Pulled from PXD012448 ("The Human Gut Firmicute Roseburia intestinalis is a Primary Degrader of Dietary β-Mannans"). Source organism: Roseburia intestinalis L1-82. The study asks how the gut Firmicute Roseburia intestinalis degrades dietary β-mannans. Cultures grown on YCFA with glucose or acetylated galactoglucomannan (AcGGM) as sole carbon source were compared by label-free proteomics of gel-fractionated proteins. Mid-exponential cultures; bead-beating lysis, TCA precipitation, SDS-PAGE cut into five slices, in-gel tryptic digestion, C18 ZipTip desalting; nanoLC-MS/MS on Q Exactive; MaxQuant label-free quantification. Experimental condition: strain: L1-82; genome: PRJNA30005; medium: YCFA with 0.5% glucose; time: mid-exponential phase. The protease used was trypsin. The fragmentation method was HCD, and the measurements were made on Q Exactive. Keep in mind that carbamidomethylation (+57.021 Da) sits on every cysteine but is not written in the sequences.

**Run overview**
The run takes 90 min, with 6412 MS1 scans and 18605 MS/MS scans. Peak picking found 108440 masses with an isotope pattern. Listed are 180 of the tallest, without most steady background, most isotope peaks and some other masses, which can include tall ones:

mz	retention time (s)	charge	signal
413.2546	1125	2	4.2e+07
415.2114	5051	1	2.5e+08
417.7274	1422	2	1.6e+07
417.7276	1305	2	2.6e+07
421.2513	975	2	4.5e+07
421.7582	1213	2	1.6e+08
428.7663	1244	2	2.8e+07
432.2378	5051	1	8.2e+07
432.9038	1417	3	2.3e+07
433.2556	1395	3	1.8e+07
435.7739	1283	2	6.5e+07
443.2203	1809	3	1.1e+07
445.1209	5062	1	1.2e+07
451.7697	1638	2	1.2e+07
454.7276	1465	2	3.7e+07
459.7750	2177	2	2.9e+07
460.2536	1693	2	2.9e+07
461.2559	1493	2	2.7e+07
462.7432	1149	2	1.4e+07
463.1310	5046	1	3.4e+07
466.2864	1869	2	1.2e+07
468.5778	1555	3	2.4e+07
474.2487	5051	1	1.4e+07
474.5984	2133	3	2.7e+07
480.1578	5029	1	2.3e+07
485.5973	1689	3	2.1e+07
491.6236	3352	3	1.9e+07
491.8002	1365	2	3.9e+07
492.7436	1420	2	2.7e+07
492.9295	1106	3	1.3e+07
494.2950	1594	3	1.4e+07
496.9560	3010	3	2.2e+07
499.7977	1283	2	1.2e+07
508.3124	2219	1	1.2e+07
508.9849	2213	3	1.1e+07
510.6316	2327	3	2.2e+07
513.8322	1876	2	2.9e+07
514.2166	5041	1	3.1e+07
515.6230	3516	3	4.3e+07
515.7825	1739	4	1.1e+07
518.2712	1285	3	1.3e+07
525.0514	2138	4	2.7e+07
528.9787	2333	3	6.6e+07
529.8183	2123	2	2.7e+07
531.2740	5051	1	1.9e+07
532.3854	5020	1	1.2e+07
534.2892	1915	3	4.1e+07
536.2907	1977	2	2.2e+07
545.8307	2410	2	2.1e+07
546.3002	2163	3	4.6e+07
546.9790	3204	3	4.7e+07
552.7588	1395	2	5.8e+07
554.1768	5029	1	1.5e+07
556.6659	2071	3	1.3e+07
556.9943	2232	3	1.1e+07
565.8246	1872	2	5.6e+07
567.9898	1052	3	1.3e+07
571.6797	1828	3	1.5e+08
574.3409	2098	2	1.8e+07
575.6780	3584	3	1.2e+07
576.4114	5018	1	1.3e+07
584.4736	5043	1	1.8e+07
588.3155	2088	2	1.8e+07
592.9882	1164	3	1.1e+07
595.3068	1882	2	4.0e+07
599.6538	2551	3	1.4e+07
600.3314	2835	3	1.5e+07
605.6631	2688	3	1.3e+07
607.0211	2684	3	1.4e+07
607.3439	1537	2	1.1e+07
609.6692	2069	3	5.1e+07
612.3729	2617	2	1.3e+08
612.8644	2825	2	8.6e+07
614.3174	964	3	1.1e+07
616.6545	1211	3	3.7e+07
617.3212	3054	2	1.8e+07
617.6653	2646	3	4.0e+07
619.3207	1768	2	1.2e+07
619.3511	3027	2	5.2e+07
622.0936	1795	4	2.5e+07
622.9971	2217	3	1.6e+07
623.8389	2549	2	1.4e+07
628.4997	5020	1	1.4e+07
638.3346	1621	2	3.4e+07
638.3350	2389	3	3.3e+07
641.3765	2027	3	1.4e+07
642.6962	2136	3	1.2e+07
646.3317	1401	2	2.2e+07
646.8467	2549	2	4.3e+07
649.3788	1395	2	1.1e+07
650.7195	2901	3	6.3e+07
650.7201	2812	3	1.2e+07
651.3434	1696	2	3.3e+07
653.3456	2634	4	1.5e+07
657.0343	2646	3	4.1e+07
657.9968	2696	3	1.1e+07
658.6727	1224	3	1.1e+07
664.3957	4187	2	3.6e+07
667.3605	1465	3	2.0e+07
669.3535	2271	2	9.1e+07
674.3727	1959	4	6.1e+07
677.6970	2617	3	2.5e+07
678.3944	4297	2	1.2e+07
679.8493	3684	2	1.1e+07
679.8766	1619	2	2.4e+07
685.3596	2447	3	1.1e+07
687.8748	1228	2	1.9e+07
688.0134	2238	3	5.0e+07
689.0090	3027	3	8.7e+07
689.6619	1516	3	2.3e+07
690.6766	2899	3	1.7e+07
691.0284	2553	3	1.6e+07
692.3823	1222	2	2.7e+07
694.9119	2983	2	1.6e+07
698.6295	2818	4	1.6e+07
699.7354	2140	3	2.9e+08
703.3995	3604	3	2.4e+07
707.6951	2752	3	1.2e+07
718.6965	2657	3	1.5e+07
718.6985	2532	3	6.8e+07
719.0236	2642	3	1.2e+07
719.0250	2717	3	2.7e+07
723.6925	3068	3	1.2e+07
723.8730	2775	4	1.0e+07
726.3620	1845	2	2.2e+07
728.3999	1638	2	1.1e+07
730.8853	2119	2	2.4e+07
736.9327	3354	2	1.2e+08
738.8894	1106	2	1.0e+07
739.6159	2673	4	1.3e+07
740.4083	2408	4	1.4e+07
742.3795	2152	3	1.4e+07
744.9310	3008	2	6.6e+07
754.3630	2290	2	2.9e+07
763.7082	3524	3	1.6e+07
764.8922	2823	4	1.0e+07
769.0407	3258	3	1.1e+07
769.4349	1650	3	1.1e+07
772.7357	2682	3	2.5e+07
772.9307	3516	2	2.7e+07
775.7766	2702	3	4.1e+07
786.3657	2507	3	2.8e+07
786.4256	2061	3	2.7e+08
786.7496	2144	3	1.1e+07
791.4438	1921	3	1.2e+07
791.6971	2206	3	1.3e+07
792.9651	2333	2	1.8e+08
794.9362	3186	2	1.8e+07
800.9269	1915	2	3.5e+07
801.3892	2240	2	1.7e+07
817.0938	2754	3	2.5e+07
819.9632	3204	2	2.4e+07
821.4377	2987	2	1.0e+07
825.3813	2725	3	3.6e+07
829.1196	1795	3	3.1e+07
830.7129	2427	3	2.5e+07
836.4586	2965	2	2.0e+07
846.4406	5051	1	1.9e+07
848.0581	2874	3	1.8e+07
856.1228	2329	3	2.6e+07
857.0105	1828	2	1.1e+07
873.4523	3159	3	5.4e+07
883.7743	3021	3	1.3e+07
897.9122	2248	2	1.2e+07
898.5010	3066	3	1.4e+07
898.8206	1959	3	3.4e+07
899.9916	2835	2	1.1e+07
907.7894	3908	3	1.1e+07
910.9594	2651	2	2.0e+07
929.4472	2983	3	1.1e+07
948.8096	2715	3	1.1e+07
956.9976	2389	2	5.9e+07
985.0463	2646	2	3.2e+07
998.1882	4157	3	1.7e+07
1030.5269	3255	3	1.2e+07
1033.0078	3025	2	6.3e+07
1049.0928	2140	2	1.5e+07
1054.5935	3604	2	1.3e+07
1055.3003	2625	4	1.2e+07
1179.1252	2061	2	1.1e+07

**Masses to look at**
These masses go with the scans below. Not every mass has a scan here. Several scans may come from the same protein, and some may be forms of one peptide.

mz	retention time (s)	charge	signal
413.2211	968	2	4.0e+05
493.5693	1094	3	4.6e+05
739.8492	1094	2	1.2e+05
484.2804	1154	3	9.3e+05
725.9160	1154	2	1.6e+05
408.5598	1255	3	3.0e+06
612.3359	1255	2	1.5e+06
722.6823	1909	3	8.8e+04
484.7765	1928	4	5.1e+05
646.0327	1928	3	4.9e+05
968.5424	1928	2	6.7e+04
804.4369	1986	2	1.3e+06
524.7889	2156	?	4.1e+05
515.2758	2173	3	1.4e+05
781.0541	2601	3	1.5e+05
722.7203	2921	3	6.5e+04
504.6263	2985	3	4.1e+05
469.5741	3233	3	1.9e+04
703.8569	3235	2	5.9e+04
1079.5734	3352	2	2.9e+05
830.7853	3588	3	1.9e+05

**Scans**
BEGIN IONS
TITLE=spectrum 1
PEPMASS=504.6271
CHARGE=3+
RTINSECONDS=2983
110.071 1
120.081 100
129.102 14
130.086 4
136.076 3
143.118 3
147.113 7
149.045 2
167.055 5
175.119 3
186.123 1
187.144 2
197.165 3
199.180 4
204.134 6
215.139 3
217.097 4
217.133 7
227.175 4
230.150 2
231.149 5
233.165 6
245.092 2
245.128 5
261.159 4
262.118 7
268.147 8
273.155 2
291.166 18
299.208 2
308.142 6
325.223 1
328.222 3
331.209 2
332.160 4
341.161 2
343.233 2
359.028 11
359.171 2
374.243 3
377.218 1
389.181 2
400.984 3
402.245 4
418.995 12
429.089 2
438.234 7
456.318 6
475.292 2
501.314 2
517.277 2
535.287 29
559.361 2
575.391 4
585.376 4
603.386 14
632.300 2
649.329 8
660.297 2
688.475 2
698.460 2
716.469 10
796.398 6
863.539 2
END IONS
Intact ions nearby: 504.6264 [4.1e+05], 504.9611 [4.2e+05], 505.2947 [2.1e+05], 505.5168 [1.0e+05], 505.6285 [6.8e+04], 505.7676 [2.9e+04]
Fragment assignments: 147.113 (y1), 204.134 (y2), 291.166 (y3), 438.234 (y4), 535.287 (y5), 268.147 (y5(2+)), 649.329 (y6), 796.398 (y7), 230.150 (b2), 343.233 (b3), 456.318 (b4), 603.386 (b5), 716.469 (b6), 863.539 (b7), 129.102 (y1-H2O), 130.086 (y1-NH3), 186.123 (y2-H2O), 273.155 (y3-H2O), 517.277 (y5-H2O), 632.300 (y6-NH3), 325.223 (b3-H2O), 585.376 (b5-H2O), 698.460 (b6-H2O), 575.391 (a5), 688.475 (a6), 187.144 (internal TL-CO), 199.180 (internal LL-CO), 215.139 (internal TL), 217.133 (internal PF-CO), 227.175 (internal LL), 233.165 (internal LF-CO), 245.128 (internal PF), 261.159 (internal LF), 262.118 (internal FN), 328.222 (internal TLL), 332.160 (internal PFS), 359.171 (internal FNP), 374.243 (internal LLF), 389.181 (internal PFSG), 475.292 (internal TLLF), 120.081 (imm(F))
Ranked matches:
1) KTLLFIFNPFSGK - secure
From: Diacylglycerol kinase (dagK, C7G5D9)

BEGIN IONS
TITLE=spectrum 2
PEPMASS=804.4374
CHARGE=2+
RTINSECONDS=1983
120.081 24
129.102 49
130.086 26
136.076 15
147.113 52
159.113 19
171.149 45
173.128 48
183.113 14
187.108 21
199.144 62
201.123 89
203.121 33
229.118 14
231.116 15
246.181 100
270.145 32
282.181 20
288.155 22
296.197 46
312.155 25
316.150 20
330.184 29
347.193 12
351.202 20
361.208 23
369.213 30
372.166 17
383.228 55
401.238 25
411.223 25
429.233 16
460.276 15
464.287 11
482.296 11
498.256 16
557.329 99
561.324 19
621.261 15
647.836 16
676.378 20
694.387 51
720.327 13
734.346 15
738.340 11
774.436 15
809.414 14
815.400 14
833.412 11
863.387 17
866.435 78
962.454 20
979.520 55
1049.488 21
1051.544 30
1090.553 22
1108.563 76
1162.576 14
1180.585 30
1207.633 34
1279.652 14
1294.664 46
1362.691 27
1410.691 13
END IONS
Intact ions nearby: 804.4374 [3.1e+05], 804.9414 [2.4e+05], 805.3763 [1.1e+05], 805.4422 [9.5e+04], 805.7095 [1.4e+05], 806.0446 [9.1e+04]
Fragment assignments: 147.113 (y1), 246.181 (y2), 361.208 (y3), 460.276 (y4), 557.329 (y5), 694.387 (y6), 809.414 (y7), 866.435 (y8), 979.520 (y9), 1108.563 (y10), 1207.633 (y11), 1294.664 (y12), 647.836 (y12(2+)), 201.123 (b2), 401.238 (b4), 1051.544 (b10), 1362.691 (b13), 129.102 (y1-H2O), 130.086 (y1-NH3), 676.378 (y6-H2O), 1090.553 (y10-H2O), 183.113 (b2-H2O), 296.197 (b3-H2O), 383.228 (b4-H2O), 482.296 (b5-H2O), 173.128 (a2), 159.113 (internal SV-CO), 187.108 (internal SV), 229.118 (internal VE), 270.145 (internal SLS-H2O), 288.155 (internal SLS), 312.155 (internal PVD), 316.150 (internal SVE), 411.223 (internal PVDV), 429.233 (internal LSVE)
Ranked matches:
1) LSLSVELGDHPVDVK - secure
From: Endosialidase (ROSINTL182_06309, C7G8T3)

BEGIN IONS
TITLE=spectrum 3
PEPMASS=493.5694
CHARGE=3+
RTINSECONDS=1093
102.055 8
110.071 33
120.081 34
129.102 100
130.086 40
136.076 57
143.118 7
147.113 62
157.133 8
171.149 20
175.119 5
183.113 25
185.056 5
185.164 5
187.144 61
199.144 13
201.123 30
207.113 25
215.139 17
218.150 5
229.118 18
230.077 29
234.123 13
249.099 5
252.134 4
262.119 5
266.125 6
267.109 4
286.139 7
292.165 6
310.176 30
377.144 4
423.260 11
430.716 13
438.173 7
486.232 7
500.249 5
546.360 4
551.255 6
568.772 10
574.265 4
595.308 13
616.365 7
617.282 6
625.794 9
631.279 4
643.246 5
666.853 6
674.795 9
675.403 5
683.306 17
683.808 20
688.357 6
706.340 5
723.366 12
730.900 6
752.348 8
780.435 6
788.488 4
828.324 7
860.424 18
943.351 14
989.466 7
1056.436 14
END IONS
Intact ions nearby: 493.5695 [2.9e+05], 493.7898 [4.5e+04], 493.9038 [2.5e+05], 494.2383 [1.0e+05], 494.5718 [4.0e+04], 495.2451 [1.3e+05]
Fragment assignments: 147.113 (y1), 310.176 (y2), 423.260 (y3), 595.308 (y5), 723.366 (y6), 860.424 (y7), 430.716 (y7(2+)), 989.466 (y8), 568.772 (y9(2+)), 625.794 (y10(2+)), 683.306 (y11(2+)), 229.118 (b2), 1056.436 (b9), 129.102 (y1-H2O), 130.086 (y1-NH3), 292.165 (y2-H2O), 706.340 (y6-NH3), 486.232 (y8-H2O(2+)), 617.282 (y10-NH3(2+)), 674.795 (y11-NH3(2+)), 201.123 (a2), 230.077 (internal DN), 234.123 (internal NF-CO), 249.099 (internal EH-H2O), 262.119 (internal NF), 266.125 (internal HQ), 267.109 (internal EH), 286.139 (internal GDI), 377.144 (internal DNF), 438.173 (internal HQGD), 102.055 (imm(E)), 110.071 (imm(H)), 120.081 (imm(F)), 136.076 (imm(Y)), 683.808 (y11(2+) isotope)
Ranked matches:
1) LDNFEHQGDIYK - secure
From: Endosialidase (ROSINTL182_06309, C7G8T3)

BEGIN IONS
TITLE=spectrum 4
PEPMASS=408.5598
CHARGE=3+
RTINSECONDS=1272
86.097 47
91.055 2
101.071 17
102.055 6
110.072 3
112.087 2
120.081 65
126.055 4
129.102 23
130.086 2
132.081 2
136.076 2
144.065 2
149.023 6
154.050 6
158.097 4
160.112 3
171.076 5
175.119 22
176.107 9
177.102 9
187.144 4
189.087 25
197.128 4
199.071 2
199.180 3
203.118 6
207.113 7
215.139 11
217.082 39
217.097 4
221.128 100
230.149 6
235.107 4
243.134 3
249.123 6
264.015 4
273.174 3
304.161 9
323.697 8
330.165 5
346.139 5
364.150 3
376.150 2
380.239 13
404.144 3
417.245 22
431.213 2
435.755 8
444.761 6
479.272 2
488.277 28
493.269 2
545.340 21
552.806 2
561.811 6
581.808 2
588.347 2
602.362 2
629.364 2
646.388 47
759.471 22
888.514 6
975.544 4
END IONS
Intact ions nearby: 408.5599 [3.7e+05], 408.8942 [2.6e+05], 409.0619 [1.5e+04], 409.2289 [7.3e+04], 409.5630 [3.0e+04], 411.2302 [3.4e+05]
Fragment assignments: 175.119 (y1), 304.161 (y2), 417.245 (y3), 545.340 (y4), 273.174 (y4(2+)), 646.388 (y5), 323.697 (y5(2+)), 759.471 (y6), 380.239 (y6(2+)), 888.514 (y7), 444.761 (y7(2+)), 975.544 (y8), 488.277 (y8(2+)), 561.811 (y9(2+)), 249.123 (b2), 629.364 (y5-NH3), 435.755 (y7-H2O(2+)), 479.272 (y8-H2O(2+)), 552.806 (y9-H2O(2+)), 221.128 (a2), 187.144 (internal IT-CO), 189.087 (internal SE-CO), 197.128 (internal IT-H2O), 199.071 (internal SE-H2O), 207.113 (internal FS-CO), 215.139 (internal IT), 217.082 (internal SE), 217.097 (internal FS-H2O), 230.149 (internal TK), 235.107 (internal FS), 243.134 (internal EI), 330.165 (internal SEI), 346.139 (internal FSE-H2O), 364.150 (internal FSE), 431.213 (internal SEIT), 86.097 (imm(L/I)), 102.055 (imm(E)), 112.087 (imm(R-NH3)), 120.081 (imm(F))
Ranked matches:
1) TFSEITKLER - secure
From: Endosialidase (ROSINTL182_06309, C7G8T3)

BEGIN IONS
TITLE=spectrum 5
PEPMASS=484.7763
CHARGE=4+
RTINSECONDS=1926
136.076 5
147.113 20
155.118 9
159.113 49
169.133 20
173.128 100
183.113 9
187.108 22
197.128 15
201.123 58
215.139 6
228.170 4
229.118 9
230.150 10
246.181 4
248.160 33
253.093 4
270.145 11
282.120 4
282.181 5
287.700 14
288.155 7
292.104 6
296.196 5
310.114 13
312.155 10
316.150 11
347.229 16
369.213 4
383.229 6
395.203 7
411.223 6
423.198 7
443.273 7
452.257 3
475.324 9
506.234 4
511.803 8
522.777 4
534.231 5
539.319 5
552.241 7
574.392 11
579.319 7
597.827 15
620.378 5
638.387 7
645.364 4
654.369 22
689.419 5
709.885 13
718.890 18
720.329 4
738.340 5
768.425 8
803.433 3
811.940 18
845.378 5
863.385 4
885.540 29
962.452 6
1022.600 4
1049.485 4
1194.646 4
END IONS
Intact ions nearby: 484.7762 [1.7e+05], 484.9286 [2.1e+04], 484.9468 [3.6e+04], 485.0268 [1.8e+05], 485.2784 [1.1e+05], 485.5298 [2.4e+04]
Relative to scan 2, the neutral mass is about 328.22 Da heavier. Recurring here: scan 2's b2 and y1. Shifted by that mass: scan 2's y2 to 574.392 (y5 here), y3 to 689.419 (y6 here), y5 to 885.540 (y8 here), y6 to 1022.600 (y9 here), y8 to 1194.646 (y11 here).
Fragment assignments: 147.113 (y1), 248.160 (y2), 347.229 (y3), 475.324 (y4), 159.113 (y4(3+)), 574.392 (y5), 287.700 (y5(2+)), 689.419 (y6), 885.540 (y8), 443.273 (y8(2+)), 1022.600 (y9), 511.803 (y9(2+)), 1194.646 (y11), 597.827 (y11(2+)), 654.369 (y12(2+)), 718.890 (y13(2+)), 768.425 (y14(2+)), 811.940 (y15(2+)), 579.319 (y16(3+)), 201.123 (b2), 230.150 (y2-H2O), 645.364 (y12-H2O(2+)), 709.885 (y13-H2O(2+)), 803.433 (y15-NH3(2+)), 183.113 (b2-H2O), 296.196 (b3-H2O), 383.229 (b4-H2O), 173.128 (a2), 169.133 (internal PV-CO), 187.108 (internal SV), 197.128 (internal PV), 228.170 (internal VK), 229.118 (internal VE), 253.093 (internal DH), 270.145 (internal SLS-H2O), 288.155 (internal SLS), 310.114 (internal GDH), 312.155 (internal PVD), 316.150 (internal SVE), 411.223 (internal PVDV), 423.198 (internal LGDH), 539.319 (internal PVDVK), 638.387 (internal PVDVKV)
Ranked matches:
1) LSLSVELGDHPVDVKVTK - secure
From: Endosialidase (ROSINTL182_06309, C7G8T3)

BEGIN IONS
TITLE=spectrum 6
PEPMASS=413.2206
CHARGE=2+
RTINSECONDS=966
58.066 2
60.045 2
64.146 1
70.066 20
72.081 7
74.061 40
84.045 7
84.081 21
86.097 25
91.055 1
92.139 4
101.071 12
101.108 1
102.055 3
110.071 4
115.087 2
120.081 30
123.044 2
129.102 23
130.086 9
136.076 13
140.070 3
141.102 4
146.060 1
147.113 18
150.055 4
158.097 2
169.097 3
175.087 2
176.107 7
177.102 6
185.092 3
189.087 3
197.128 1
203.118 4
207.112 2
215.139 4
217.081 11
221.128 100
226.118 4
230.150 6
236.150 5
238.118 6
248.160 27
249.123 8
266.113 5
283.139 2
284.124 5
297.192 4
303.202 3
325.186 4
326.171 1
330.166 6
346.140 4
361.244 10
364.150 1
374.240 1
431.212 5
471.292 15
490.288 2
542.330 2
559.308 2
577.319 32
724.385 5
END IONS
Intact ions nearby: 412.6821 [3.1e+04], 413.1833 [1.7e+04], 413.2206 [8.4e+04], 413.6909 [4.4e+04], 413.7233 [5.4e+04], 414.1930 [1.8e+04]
Against scan 4, the neutral mass is about 398.23 Da lighter. The peaks in common include that scan's b2. Shifted by that mass: that scan's y4 to 147.113 (y1 here), y5 to 248.160 (y2 here), y6 to 361.244 (y3 here), y7 to 490.288 (y4 here), y8 to 577.319 (y5 here).
Fragment assignments: 147.113 (y1), 248.160 (y2), 361.244 (y3), 490.288 (y4), 577.319 (y5), 724.385 (y6), 249.123 (b2), 129.102 (y1-H2O), 130.086 (y1-NH3), 230.150 (y2-H2O), 559.308 (y5-H2O), 74.061 (a1), 221.128 (a2), 189.087 (internal SE-CO), 197.128 (internal IT-H2O), 215.139 (internal IT), 217.081 (internal SE), 330.166 (internal SEI), 346.140 (internal FSE-H2O), 364.150 (internal FSE), 431.212 (internal SEIT), 60.045 (imm(S)), 84.045 (imm(E-H2O)), 84.081 (imm(K-NH3)), 86.097 (imm(L/I)), 101.108 (imm(K)), 102.055 (imm(E)), 120.081 (imm(F))
Ranked matches:
1) TFSEITK - secure
From: Endosialidase (ROSINTL182_06309, C7G8T3)

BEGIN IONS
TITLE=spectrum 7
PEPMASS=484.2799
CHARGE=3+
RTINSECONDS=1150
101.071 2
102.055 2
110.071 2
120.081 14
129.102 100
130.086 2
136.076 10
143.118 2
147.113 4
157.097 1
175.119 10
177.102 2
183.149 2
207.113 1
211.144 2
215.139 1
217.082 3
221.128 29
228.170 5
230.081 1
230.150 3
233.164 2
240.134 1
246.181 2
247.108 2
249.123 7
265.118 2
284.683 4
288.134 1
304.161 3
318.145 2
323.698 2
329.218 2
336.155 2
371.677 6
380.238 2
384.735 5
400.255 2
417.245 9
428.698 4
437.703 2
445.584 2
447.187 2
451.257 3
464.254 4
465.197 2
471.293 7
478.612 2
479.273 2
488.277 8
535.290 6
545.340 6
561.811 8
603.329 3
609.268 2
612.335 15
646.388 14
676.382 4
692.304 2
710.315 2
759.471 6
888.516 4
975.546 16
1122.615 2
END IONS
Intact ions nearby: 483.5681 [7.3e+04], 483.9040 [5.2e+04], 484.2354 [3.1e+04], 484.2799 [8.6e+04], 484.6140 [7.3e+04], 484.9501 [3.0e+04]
Relative to scan 4, the neutral mass is about 227.16 Da heavier. Shared peaks include scan 4's y5, y5(2+), y6, y6(2+), y7, y8, y8(2+) and y9(2+).
Fragment assignments: 175.119 (y1), 304.161 (y2), 417.245 (y3), 545.340 (y4), 646.388 (y5), 323.698 (y5(2+)), 759.471 (y6), 380.238 (y6(2+)), 888.516 (y7), 975.546 (y8), 488.277 (y8(2+)), 1122.615 (y9), 561.811 (y9(2+)), 612.335 (y10(2+)), 676.382 (y11(2+)), 451.257 (y11(3+)), 228.170 (b2), 329.218 (b3), 479.273 (y8-H2O(2+)), 603.329 (y10-H2O(2+)), 211.144 (b2-NH3), 318.145 (internal TFS-H2O), 336.155 (internal TFS), 464.254 (internal KTFS), 465.197 (internal TFSE), 102.055 (imm(E)), 120.081 (imm(F))
Ranked matches:
1) VKTFSEITKLER - secure
From: Endosialidase (ROSINTL182_06309, C7G8T3)

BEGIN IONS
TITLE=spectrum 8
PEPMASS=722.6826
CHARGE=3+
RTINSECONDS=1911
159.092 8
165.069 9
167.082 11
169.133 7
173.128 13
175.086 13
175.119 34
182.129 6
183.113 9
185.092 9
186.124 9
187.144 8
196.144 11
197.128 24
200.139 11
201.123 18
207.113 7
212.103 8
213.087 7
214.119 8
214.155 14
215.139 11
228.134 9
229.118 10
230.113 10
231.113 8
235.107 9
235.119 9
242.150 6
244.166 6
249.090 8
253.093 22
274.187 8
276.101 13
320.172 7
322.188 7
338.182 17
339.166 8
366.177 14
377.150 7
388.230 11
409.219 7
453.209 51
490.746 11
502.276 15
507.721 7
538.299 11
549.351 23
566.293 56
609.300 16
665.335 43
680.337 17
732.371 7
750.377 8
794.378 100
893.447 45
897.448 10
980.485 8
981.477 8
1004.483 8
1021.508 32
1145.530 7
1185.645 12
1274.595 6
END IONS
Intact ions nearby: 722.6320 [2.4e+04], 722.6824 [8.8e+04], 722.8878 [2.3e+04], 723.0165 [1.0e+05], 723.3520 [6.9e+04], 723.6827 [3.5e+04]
Fragment assignments: 175.119 (y1), 274.187 (y2), 388.230 (y3), 502.276 (y4), 665.335 (y5), 794.378 (y6), 893.447 (y7), 1021.508 (y8), 201.123 (b2), 338.182 (b3), 453.209 (b4), 566.293 (b5), 750.377 (b7), 897.448 (b8), 1145.530 (b10), 1004.483 (y8-NH3), 183.113 (b2-H2O), 320.172 (b3-H2O), 732.371 (b7-H2O), 980.485 (b9-H2O), 490.746 (b9-H2O(2+)), 173.128 (a2), 538.299 (a5), 167.082 (internal PS-H2O), 185.092 (internal PS), 186.124 (internal NV-CO), 200.139 (internal QV-CO), 207.113 (internal SF-CO), 214.119 (internal NV), 228.134 (internal QV), 229.118 (internal DI), 235.107 (internal SF), 249.090 (internal TM[Oxidation]), 253.093 (internal HD), 276.101 (internal M[Oxidation]Q), 366.177 (internal LHD), 377.150 (internal TM[Oxidation]Q)
Ranked matches:
1) SLHDIPSFTM[Oxidation]QVEYNNVR - secure
From: Diacylglycerol kinase (dagK, C7G5D9)

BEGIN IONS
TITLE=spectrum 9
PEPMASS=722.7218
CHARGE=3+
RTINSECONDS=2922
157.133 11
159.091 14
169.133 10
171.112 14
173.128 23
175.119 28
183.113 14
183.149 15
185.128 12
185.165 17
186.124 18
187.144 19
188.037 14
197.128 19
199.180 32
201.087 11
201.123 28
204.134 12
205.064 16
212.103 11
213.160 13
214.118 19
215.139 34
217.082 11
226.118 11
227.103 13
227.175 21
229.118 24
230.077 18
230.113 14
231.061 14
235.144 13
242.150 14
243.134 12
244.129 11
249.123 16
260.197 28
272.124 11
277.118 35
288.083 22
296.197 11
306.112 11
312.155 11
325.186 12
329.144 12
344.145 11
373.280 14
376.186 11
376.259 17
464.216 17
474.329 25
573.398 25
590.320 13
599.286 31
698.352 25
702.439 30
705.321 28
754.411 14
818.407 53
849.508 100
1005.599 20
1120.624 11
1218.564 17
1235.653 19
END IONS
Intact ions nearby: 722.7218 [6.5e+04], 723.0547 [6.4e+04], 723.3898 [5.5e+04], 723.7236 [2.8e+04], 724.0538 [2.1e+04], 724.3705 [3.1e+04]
Fragment assignments: 260.197 (y2), 373.280 (y3), 187.144 (y3(2+)), 474.329 (y4), 573.398 (y5), 702.439 (y6), 849.508 (y7), 1005.599 (y9), 1120.624 (y10), 1235.653 (y11), 205.064 (b2), 306.112 (b3), 705.321 (b7), 818.407 (b8), 1218.564 (b12), 754.411 (b8-CH4SO), 272.124 (internal DGV), 288.083 (internal DDG), 344.145 (internal LDD), 376.186 (internal VFE)
Ranked matches:
1) GM[Oxidation]TGKDVLLDDGVFEVTLIK - secure
From: Diacylglycerol kinase (dagK, C7G5D9)

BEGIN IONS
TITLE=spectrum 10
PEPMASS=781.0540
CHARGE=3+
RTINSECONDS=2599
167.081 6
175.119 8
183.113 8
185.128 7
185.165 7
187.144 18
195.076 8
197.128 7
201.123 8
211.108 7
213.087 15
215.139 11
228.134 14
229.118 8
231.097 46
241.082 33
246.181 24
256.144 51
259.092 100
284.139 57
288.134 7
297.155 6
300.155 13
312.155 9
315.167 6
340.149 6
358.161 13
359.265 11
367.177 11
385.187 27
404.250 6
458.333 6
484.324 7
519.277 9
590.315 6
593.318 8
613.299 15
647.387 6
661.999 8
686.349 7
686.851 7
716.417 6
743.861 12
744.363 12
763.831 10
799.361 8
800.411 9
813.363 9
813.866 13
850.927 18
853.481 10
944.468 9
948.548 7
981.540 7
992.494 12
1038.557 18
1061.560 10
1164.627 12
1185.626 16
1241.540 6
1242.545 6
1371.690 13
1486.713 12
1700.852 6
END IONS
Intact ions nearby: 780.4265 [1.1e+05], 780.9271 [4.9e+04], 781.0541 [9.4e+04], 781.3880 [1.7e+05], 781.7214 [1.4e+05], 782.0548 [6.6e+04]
Fragment assignments: 246.181 (y2), 359.265 (y3), 458.333 (y4), 716.417 (y6), 853.481 (y7), 981.540 (y9), 1038.557 (y10), 1185.626 (y11), 593.318 (y11(2+)), 1371.690 (y13), 686.349 (y13(2+)), 1486.713 (y14), 743.861 (y14(2+)), 800.411 (y15(2+)), 1700.852 (y16), 850.927 (y16(2+)), 992.494 (y18(2+)), 661.999 (y18(3+)), 259.092 (b2), 358.161 (b3), 813.363 (b15(2+)), 241.082 (b2-H2O), 340.149 (b3-H2O), 231.097 (a2), 187.144 (internal TL-CO), 197.128 (internal VP), 201.123 (internal EV-CO), 211.108 (internal EV-H2O), 215.139 (internal TL), 229.118 (internal EV), 256.144 (internal PW-CO), 284.139 (internal PW), 288.134 (internal WT), 367.177 (internal PWT-H2O), 385.187 (internal PWT), 613.299 (internal PWTLD), 686.851 (y13(2+) isotope), 744.363 (y14(2+) isotope), 813.866 (b15(2+) isotope)
Ranked matches:
1) EEVPWTLDGEFGGAHEEVIVK - secure
From: Diacylglycerol kinase (dagK, C7G5D9)
Likely co-fragmented peptide: AIDVSESTLYPVLR, charge 2, m/z 781.93; its peaks: 175.119 (y1), 185.128 (b2), 300.155 (b3), 484.324 (y4), 647.387 (y5), 948.548 (y8), 1164.627 (y10)

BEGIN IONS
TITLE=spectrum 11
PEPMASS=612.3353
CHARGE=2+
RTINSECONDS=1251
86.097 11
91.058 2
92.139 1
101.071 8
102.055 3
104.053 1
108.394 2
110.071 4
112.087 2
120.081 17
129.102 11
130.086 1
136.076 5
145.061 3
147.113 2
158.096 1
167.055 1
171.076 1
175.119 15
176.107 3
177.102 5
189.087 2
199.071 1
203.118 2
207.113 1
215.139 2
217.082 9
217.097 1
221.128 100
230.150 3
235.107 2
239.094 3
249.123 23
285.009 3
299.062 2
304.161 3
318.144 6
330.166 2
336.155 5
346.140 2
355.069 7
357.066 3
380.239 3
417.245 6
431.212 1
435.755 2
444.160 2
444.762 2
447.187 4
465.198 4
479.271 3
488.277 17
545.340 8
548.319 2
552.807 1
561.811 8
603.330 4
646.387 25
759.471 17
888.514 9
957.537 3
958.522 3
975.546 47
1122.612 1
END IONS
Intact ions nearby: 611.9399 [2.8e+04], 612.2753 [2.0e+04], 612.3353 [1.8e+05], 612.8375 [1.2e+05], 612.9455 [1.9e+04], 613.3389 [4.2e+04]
The same neutral mass as scan 4, in a different charge state and at about the same time. Recurring here: scan 4's y5, y6, y6(2+), y7, y7(2+), y8, y8(2+) and y9(2+).
Fragment assignments: 175.119 (y1), 304.161 (y2), 417.245 (y3), 545.340 (y4), 646.387 (y5), 759.471 (y6), 380.239 (y6(2+)), 888.514 (y7), 444.762 (y7(2+)), 975.546 (y8), 488.277 (y8(2+)), 1122.612 (y9), 561.811 (y9(2+)), 249.123 (b2), 336.155 (b3), 465.198 (b4), 435.755 (y7-H2O(2+)), 957.537 (y8-H2O), 958.522 (y8-NH3), 479.271 (y8-H2O(2+)), 552.807 (y9-H2O(2+)), 318.144 (b3-H2O), 447.187 (b4-H2O), 221.128 (a2), 603.330 (prec-H2O(2+)), 189.087 (internal SE-CO), 199.071 (internal SE-H2O), 207.113 (internal FS-CO), 215.139 (internal IT), 217.082 (internal SE), 217.097 (internal FS-H2O), 230.150 (internal TK), 235.107 (internal FS), 330.166 (internal SEI), 431.212 (internal SEIT), 86.097 (imm(L/I)), 102.055 (imm(E)), 112.087 (imm(R-NH3)), 120.081 (imm(F))
Ranked matches:
1) TFSEITKLER - secure
From: Endosialidase (ROSINTL182_06309, C7G8T3)

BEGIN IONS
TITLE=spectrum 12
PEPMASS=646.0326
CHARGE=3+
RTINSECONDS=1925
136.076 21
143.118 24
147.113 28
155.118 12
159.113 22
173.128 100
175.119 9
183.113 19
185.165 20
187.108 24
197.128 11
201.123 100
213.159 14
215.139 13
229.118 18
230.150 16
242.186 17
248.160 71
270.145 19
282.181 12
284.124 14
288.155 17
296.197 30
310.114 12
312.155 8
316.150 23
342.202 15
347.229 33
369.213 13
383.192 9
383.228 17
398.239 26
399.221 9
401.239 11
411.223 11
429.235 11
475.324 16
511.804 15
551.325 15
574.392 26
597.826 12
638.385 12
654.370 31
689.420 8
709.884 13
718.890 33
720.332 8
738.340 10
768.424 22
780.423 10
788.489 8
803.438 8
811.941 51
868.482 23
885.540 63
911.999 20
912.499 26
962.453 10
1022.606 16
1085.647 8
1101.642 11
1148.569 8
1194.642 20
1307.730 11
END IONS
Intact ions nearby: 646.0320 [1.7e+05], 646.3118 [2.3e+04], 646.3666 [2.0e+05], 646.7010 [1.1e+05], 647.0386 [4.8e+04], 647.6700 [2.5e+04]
The same neutral mass as scan 5, at another charge and at about the same time. Shared peaks include that scan's y9, y9(2+), y11, y11(2+), y12(2+), y13(2+), y14(2+) and y15(2+).
Fragment assignments: 147.113 (y1), 248.160 (y2), 347.229 (y3), 475.324 (y4), 574.392 (y5), 689.420 (y6), 788.489 (y7), 885.540 (y8), 1022.606 (y9), 511.804 (y9(2+)), 1194.642 (y11), 597.826 (y11(2+)), 1307.730 (y12), 654.370 (y12(2+)), 718.890 (y13(2+)), 768.424 (y14(2+)), 811.941 (y15(2+)), 868.482 (y16(2+)), 911.999 (y17(2+)), 201.123 (b2), 401.239 (b4), 230.150 (y2-H2O), 709.884 (y13-H2O(2+)), 183.113 (b2-H2O), 296.197 (b3-H2O), 383.228 (b4-H2O), 173.128 (a2), 159.113 (internal SV-CO), 187.108 (internal SV), 197.128 (internal PV), 229.118 (internal VE), 270.145 (internal SLS-H2O), 288.155 (internal SLS), 310.114 (internal GDH), 312.155 (internal PVD), 316.150 (internal SVE), 342.202 (internal VEL), 399.221 (internal VELG), 411.223 (internal PVDV), 429.235 (internal LSVE), 638.385 (internal PVDVKV), 912.499 (y17(2+) isotope)
Ranked matches:
1) LSLSVELGDHPVDVKVTK - secure
From: Endosialidase (ROSINTL182_06309, C7G8T3)

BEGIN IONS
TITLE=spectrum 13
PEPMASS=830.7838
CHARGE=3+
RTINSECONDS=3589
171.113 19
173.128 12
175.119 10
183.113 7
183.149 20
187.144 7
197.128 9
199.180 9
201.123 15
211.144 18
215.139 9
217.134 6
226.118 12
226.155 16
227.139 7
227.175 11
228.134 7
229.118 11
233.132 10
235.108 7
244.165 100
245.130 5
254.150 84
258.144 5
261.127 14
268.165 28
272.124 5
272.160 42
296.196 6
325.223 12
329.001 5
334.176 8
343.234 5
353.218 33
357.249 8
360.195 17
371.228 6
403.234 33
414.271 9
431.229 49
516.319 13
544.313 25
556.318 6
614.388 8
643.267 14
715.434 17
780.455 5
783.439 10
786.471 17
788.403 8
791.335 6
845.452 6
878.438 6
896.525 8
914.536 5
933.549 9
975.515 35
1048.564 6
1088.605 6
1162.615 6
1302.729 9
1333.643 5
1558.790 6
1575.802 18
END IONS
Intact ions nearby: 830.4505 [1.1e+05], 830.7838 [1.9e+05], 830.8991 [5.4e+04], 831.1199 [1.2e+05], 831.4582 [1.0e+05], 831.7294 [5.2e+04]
Fragment assignments: 244.165 (y2), 357.249 (y3), 414.271 (y4), 614.388 (y6), 715.434 (y7), 786.471 (y8), 1048.564 (y10), 1162.615 (y11), 1575.802 (y16), 788.403 (y16(2+)), 171.113 (b2), 272.160 (b3), 371.228 (b4), 914.536 (b9), 226.155 (y2-H2O), 227.139 (y2-NH3), 254.150 (b3-H2O), 353.218 (b4-H2O), 783.439 (b8-H2O), 896.525 (b9-H2O), 343.234 (a4), 173.128 (internal TV-CO), 183.113 (internal TV-H2O), 183.149 (internal PL-CO), 187.144 (internal LT-CO), 197.128 (internal VP), 201.123 (internal TV), 211.144 (internal PL), 215.139 (internal LT), 226.118 (internal PAG), 258.144 (internal SLG), 268.165 (internal PLG), 334.176 (internal LGY), 431.229 (internal PLGY), 544.313 (internal PLGYI)
Ranked matches:
1) GLTVPLGYIPAGSTNDFATSLGIPK with an M+1 precursor - secure
From: Diacylglycerol kinase (dagK, C7G5D9)

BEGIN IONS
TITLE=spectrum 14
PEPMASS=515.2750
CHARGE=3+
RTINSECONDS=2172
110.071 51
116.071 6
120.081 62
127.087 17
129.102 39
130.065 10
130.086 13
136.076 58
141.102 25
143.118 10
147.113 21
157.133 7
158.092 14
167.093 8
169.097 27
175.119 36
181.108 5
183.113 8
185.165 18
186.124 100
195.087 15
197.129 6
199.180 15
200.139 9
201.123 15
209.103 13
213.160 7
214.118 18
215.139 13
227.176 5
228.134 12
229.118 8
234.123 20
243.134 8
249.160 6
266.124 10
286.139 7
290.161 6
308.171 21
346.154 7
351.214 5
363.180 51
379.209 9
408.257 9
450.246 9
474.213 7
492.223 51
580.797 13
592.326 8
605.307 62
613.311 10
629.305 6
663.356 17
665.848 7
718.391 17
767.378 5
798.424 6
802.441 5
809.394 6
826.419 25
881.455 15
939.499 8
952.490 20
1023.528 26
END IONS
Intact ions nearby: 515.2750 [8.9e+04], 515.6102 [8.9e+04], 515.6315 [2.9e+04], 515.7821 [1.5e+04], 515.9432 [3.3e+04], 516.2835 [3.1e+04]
Fragment assignments: 175.119 (y1), 363.180 (y3), 492.223 (y4), 605.307 (y5), 718.391 (y6), 881.455 (y7), 952.490 (y8), 1023.528 (y9), 580.797 (y10(2+)), 665.848 (y12(2+)), 214.118 (b2), 663.356 (b7), 826.419 (b8), 939.499 (b9), 158.092 (y1-NH3), 346.154 (y3-NH3), 474.213 (y4-H2O), 809.394 (b8-NH3), 186.124 (a2), 798.424 (a8), 167.093 (internal GH-CO), 181.108 (internal HA-CO), 185.165 (internal VL-CO), 195.087 (internal GH), 199.180 (internal IL-CO), 209.103 (internal HA), 213.160 (internal VL), 215.139 (internal LE-CO), 227.176 (internal IL), 243.134 (internal LE), 266.124 (internal GHA), 308.171 (internal LGH), 379.209 (internal LGHA), 110.071 (imm(H)), 136.076 (imm(Y))
Ranked matches:
1) NVLGHAAYILEGMR - secure
From: Diacylglycerol kinase (dagK, C7G5D9)

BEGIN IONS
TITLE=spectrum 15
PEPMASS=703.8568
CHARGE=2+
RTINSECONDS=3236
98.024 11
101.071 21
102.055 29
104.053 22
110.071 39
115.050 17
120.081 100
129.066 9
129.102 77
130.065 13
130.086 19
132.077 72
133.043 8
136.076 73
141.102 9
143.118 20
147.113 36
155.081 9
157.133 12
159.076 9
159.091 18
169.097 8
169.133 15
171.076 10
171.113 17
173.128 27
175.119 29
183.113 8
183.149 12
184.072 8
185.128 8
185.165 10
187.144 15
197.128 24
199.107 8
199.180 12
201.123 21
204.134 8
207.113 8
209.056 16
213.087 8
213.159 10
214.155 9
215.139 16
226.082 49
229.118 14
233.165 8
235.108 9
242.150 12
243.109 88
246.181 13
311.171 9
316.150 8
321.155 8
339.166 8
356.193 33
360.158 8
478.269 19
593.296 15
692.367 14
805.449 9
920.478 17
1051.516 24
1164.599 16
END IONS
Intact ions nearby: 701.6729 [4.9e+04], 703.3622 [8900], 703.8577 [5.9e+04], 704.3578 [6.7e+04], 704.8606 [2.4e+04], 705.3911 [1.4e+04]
Fragment assignments: 147.113 (y1), 246.181 (y2), 478.269 (y4), 593.296 (y5), 692.367 (y6), 805.449 (y7), 920.478 (y8), 1051.516 (y9), 1164.599 (y10), 243.109 (b2), 356.193 (b3), 129.102 (y1-H2O), 130.086 (y1-NH3), 226.082 (b2-NH3), 339.166 (b3-NH3), 316.150 (internal VDT), 360.158 (internal LMD), 101.071 (imm(Q)), 104.053 (imm(M))
Ranked matches:
1) NQLMDIVDTMVK - secure
From: Diacylglycerol kinase (dagK, C7G5D9)

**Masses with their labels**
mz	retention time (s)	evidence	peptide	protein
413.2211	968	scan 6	TFSEITK	Endosialidase (C7G8T3)
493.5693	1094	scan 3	LDNFEHQGDIYK	Endosialidase (C7G8T3)
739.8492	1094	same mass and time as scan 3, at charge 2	LDNFEHQGDIYK	Endosialidase (C7G8T3)
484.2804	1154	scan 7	VKTFSEITKLER	Endosialidase (C7G8T3)
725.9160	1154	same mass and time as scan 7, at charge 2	VKTFSEITKLER	Endosialidase (C7G8T3)
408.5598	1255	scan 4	TFSEITKLER	Endosialidase (C7G8T3)
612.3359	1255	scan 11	TFSEITKLER	Endosialidase (C7G8T3)
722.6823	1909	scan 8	SLHDIPSFTM[Oxidation]QVEYNNVR	dagK
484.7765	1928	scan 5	LSLSVELGDHPVDVKVTK	Endosialidase (C7G8T3)
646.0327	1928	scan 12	LSLSVELGDHPVDVKVTK	Endosialidase (C7G8T3)
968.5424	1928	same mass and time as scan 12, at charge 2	LSLSVELGDHPVDVKVTK	Endosialidase (C7G8T3)
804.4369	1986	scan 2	LSLSVELGDHPVDVK	Endosialidase (C7G8T3)
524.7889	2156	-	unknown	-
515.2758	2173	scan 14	NVLGHAAYILEGMR	dagK
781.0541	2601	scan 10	EEVPWTLDGEFGGAHEEVIVK	dagK
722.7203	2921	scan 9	GM[Oxidation]TGKDVLLDDGVFEVTLIK	dagK
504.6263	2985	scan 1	KTLLFIFNPFSGK	dagK
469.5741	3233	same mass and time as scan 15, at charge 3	NQLMDIVDTMVK	dagK
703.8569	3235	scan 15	NQLMDIVDTMVK	dagK
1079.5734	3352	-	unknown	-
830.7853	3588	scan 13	GLTVPLGYIPAGSTNDFATSLGIPK with an M+1 precursor	dagK

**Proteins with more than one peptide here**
- Scans 1, 8, 9, 10, 13, 14 and 15: 7 peptides of Diacylglycerol kinase (dagK, C7G5D9). These scans cover residues 5-17, 22-33, 83-107, 156-187, 208-227 and 266-286 of its 300 residues.
- Scans 2, 3, 4, 5, 6, 7, 11 and 12: 6 peptides of Endosialidase (ROSINTL182_06309, C7G8T3). These scans cover residues 54-77 and 143-160 of its 161 residues.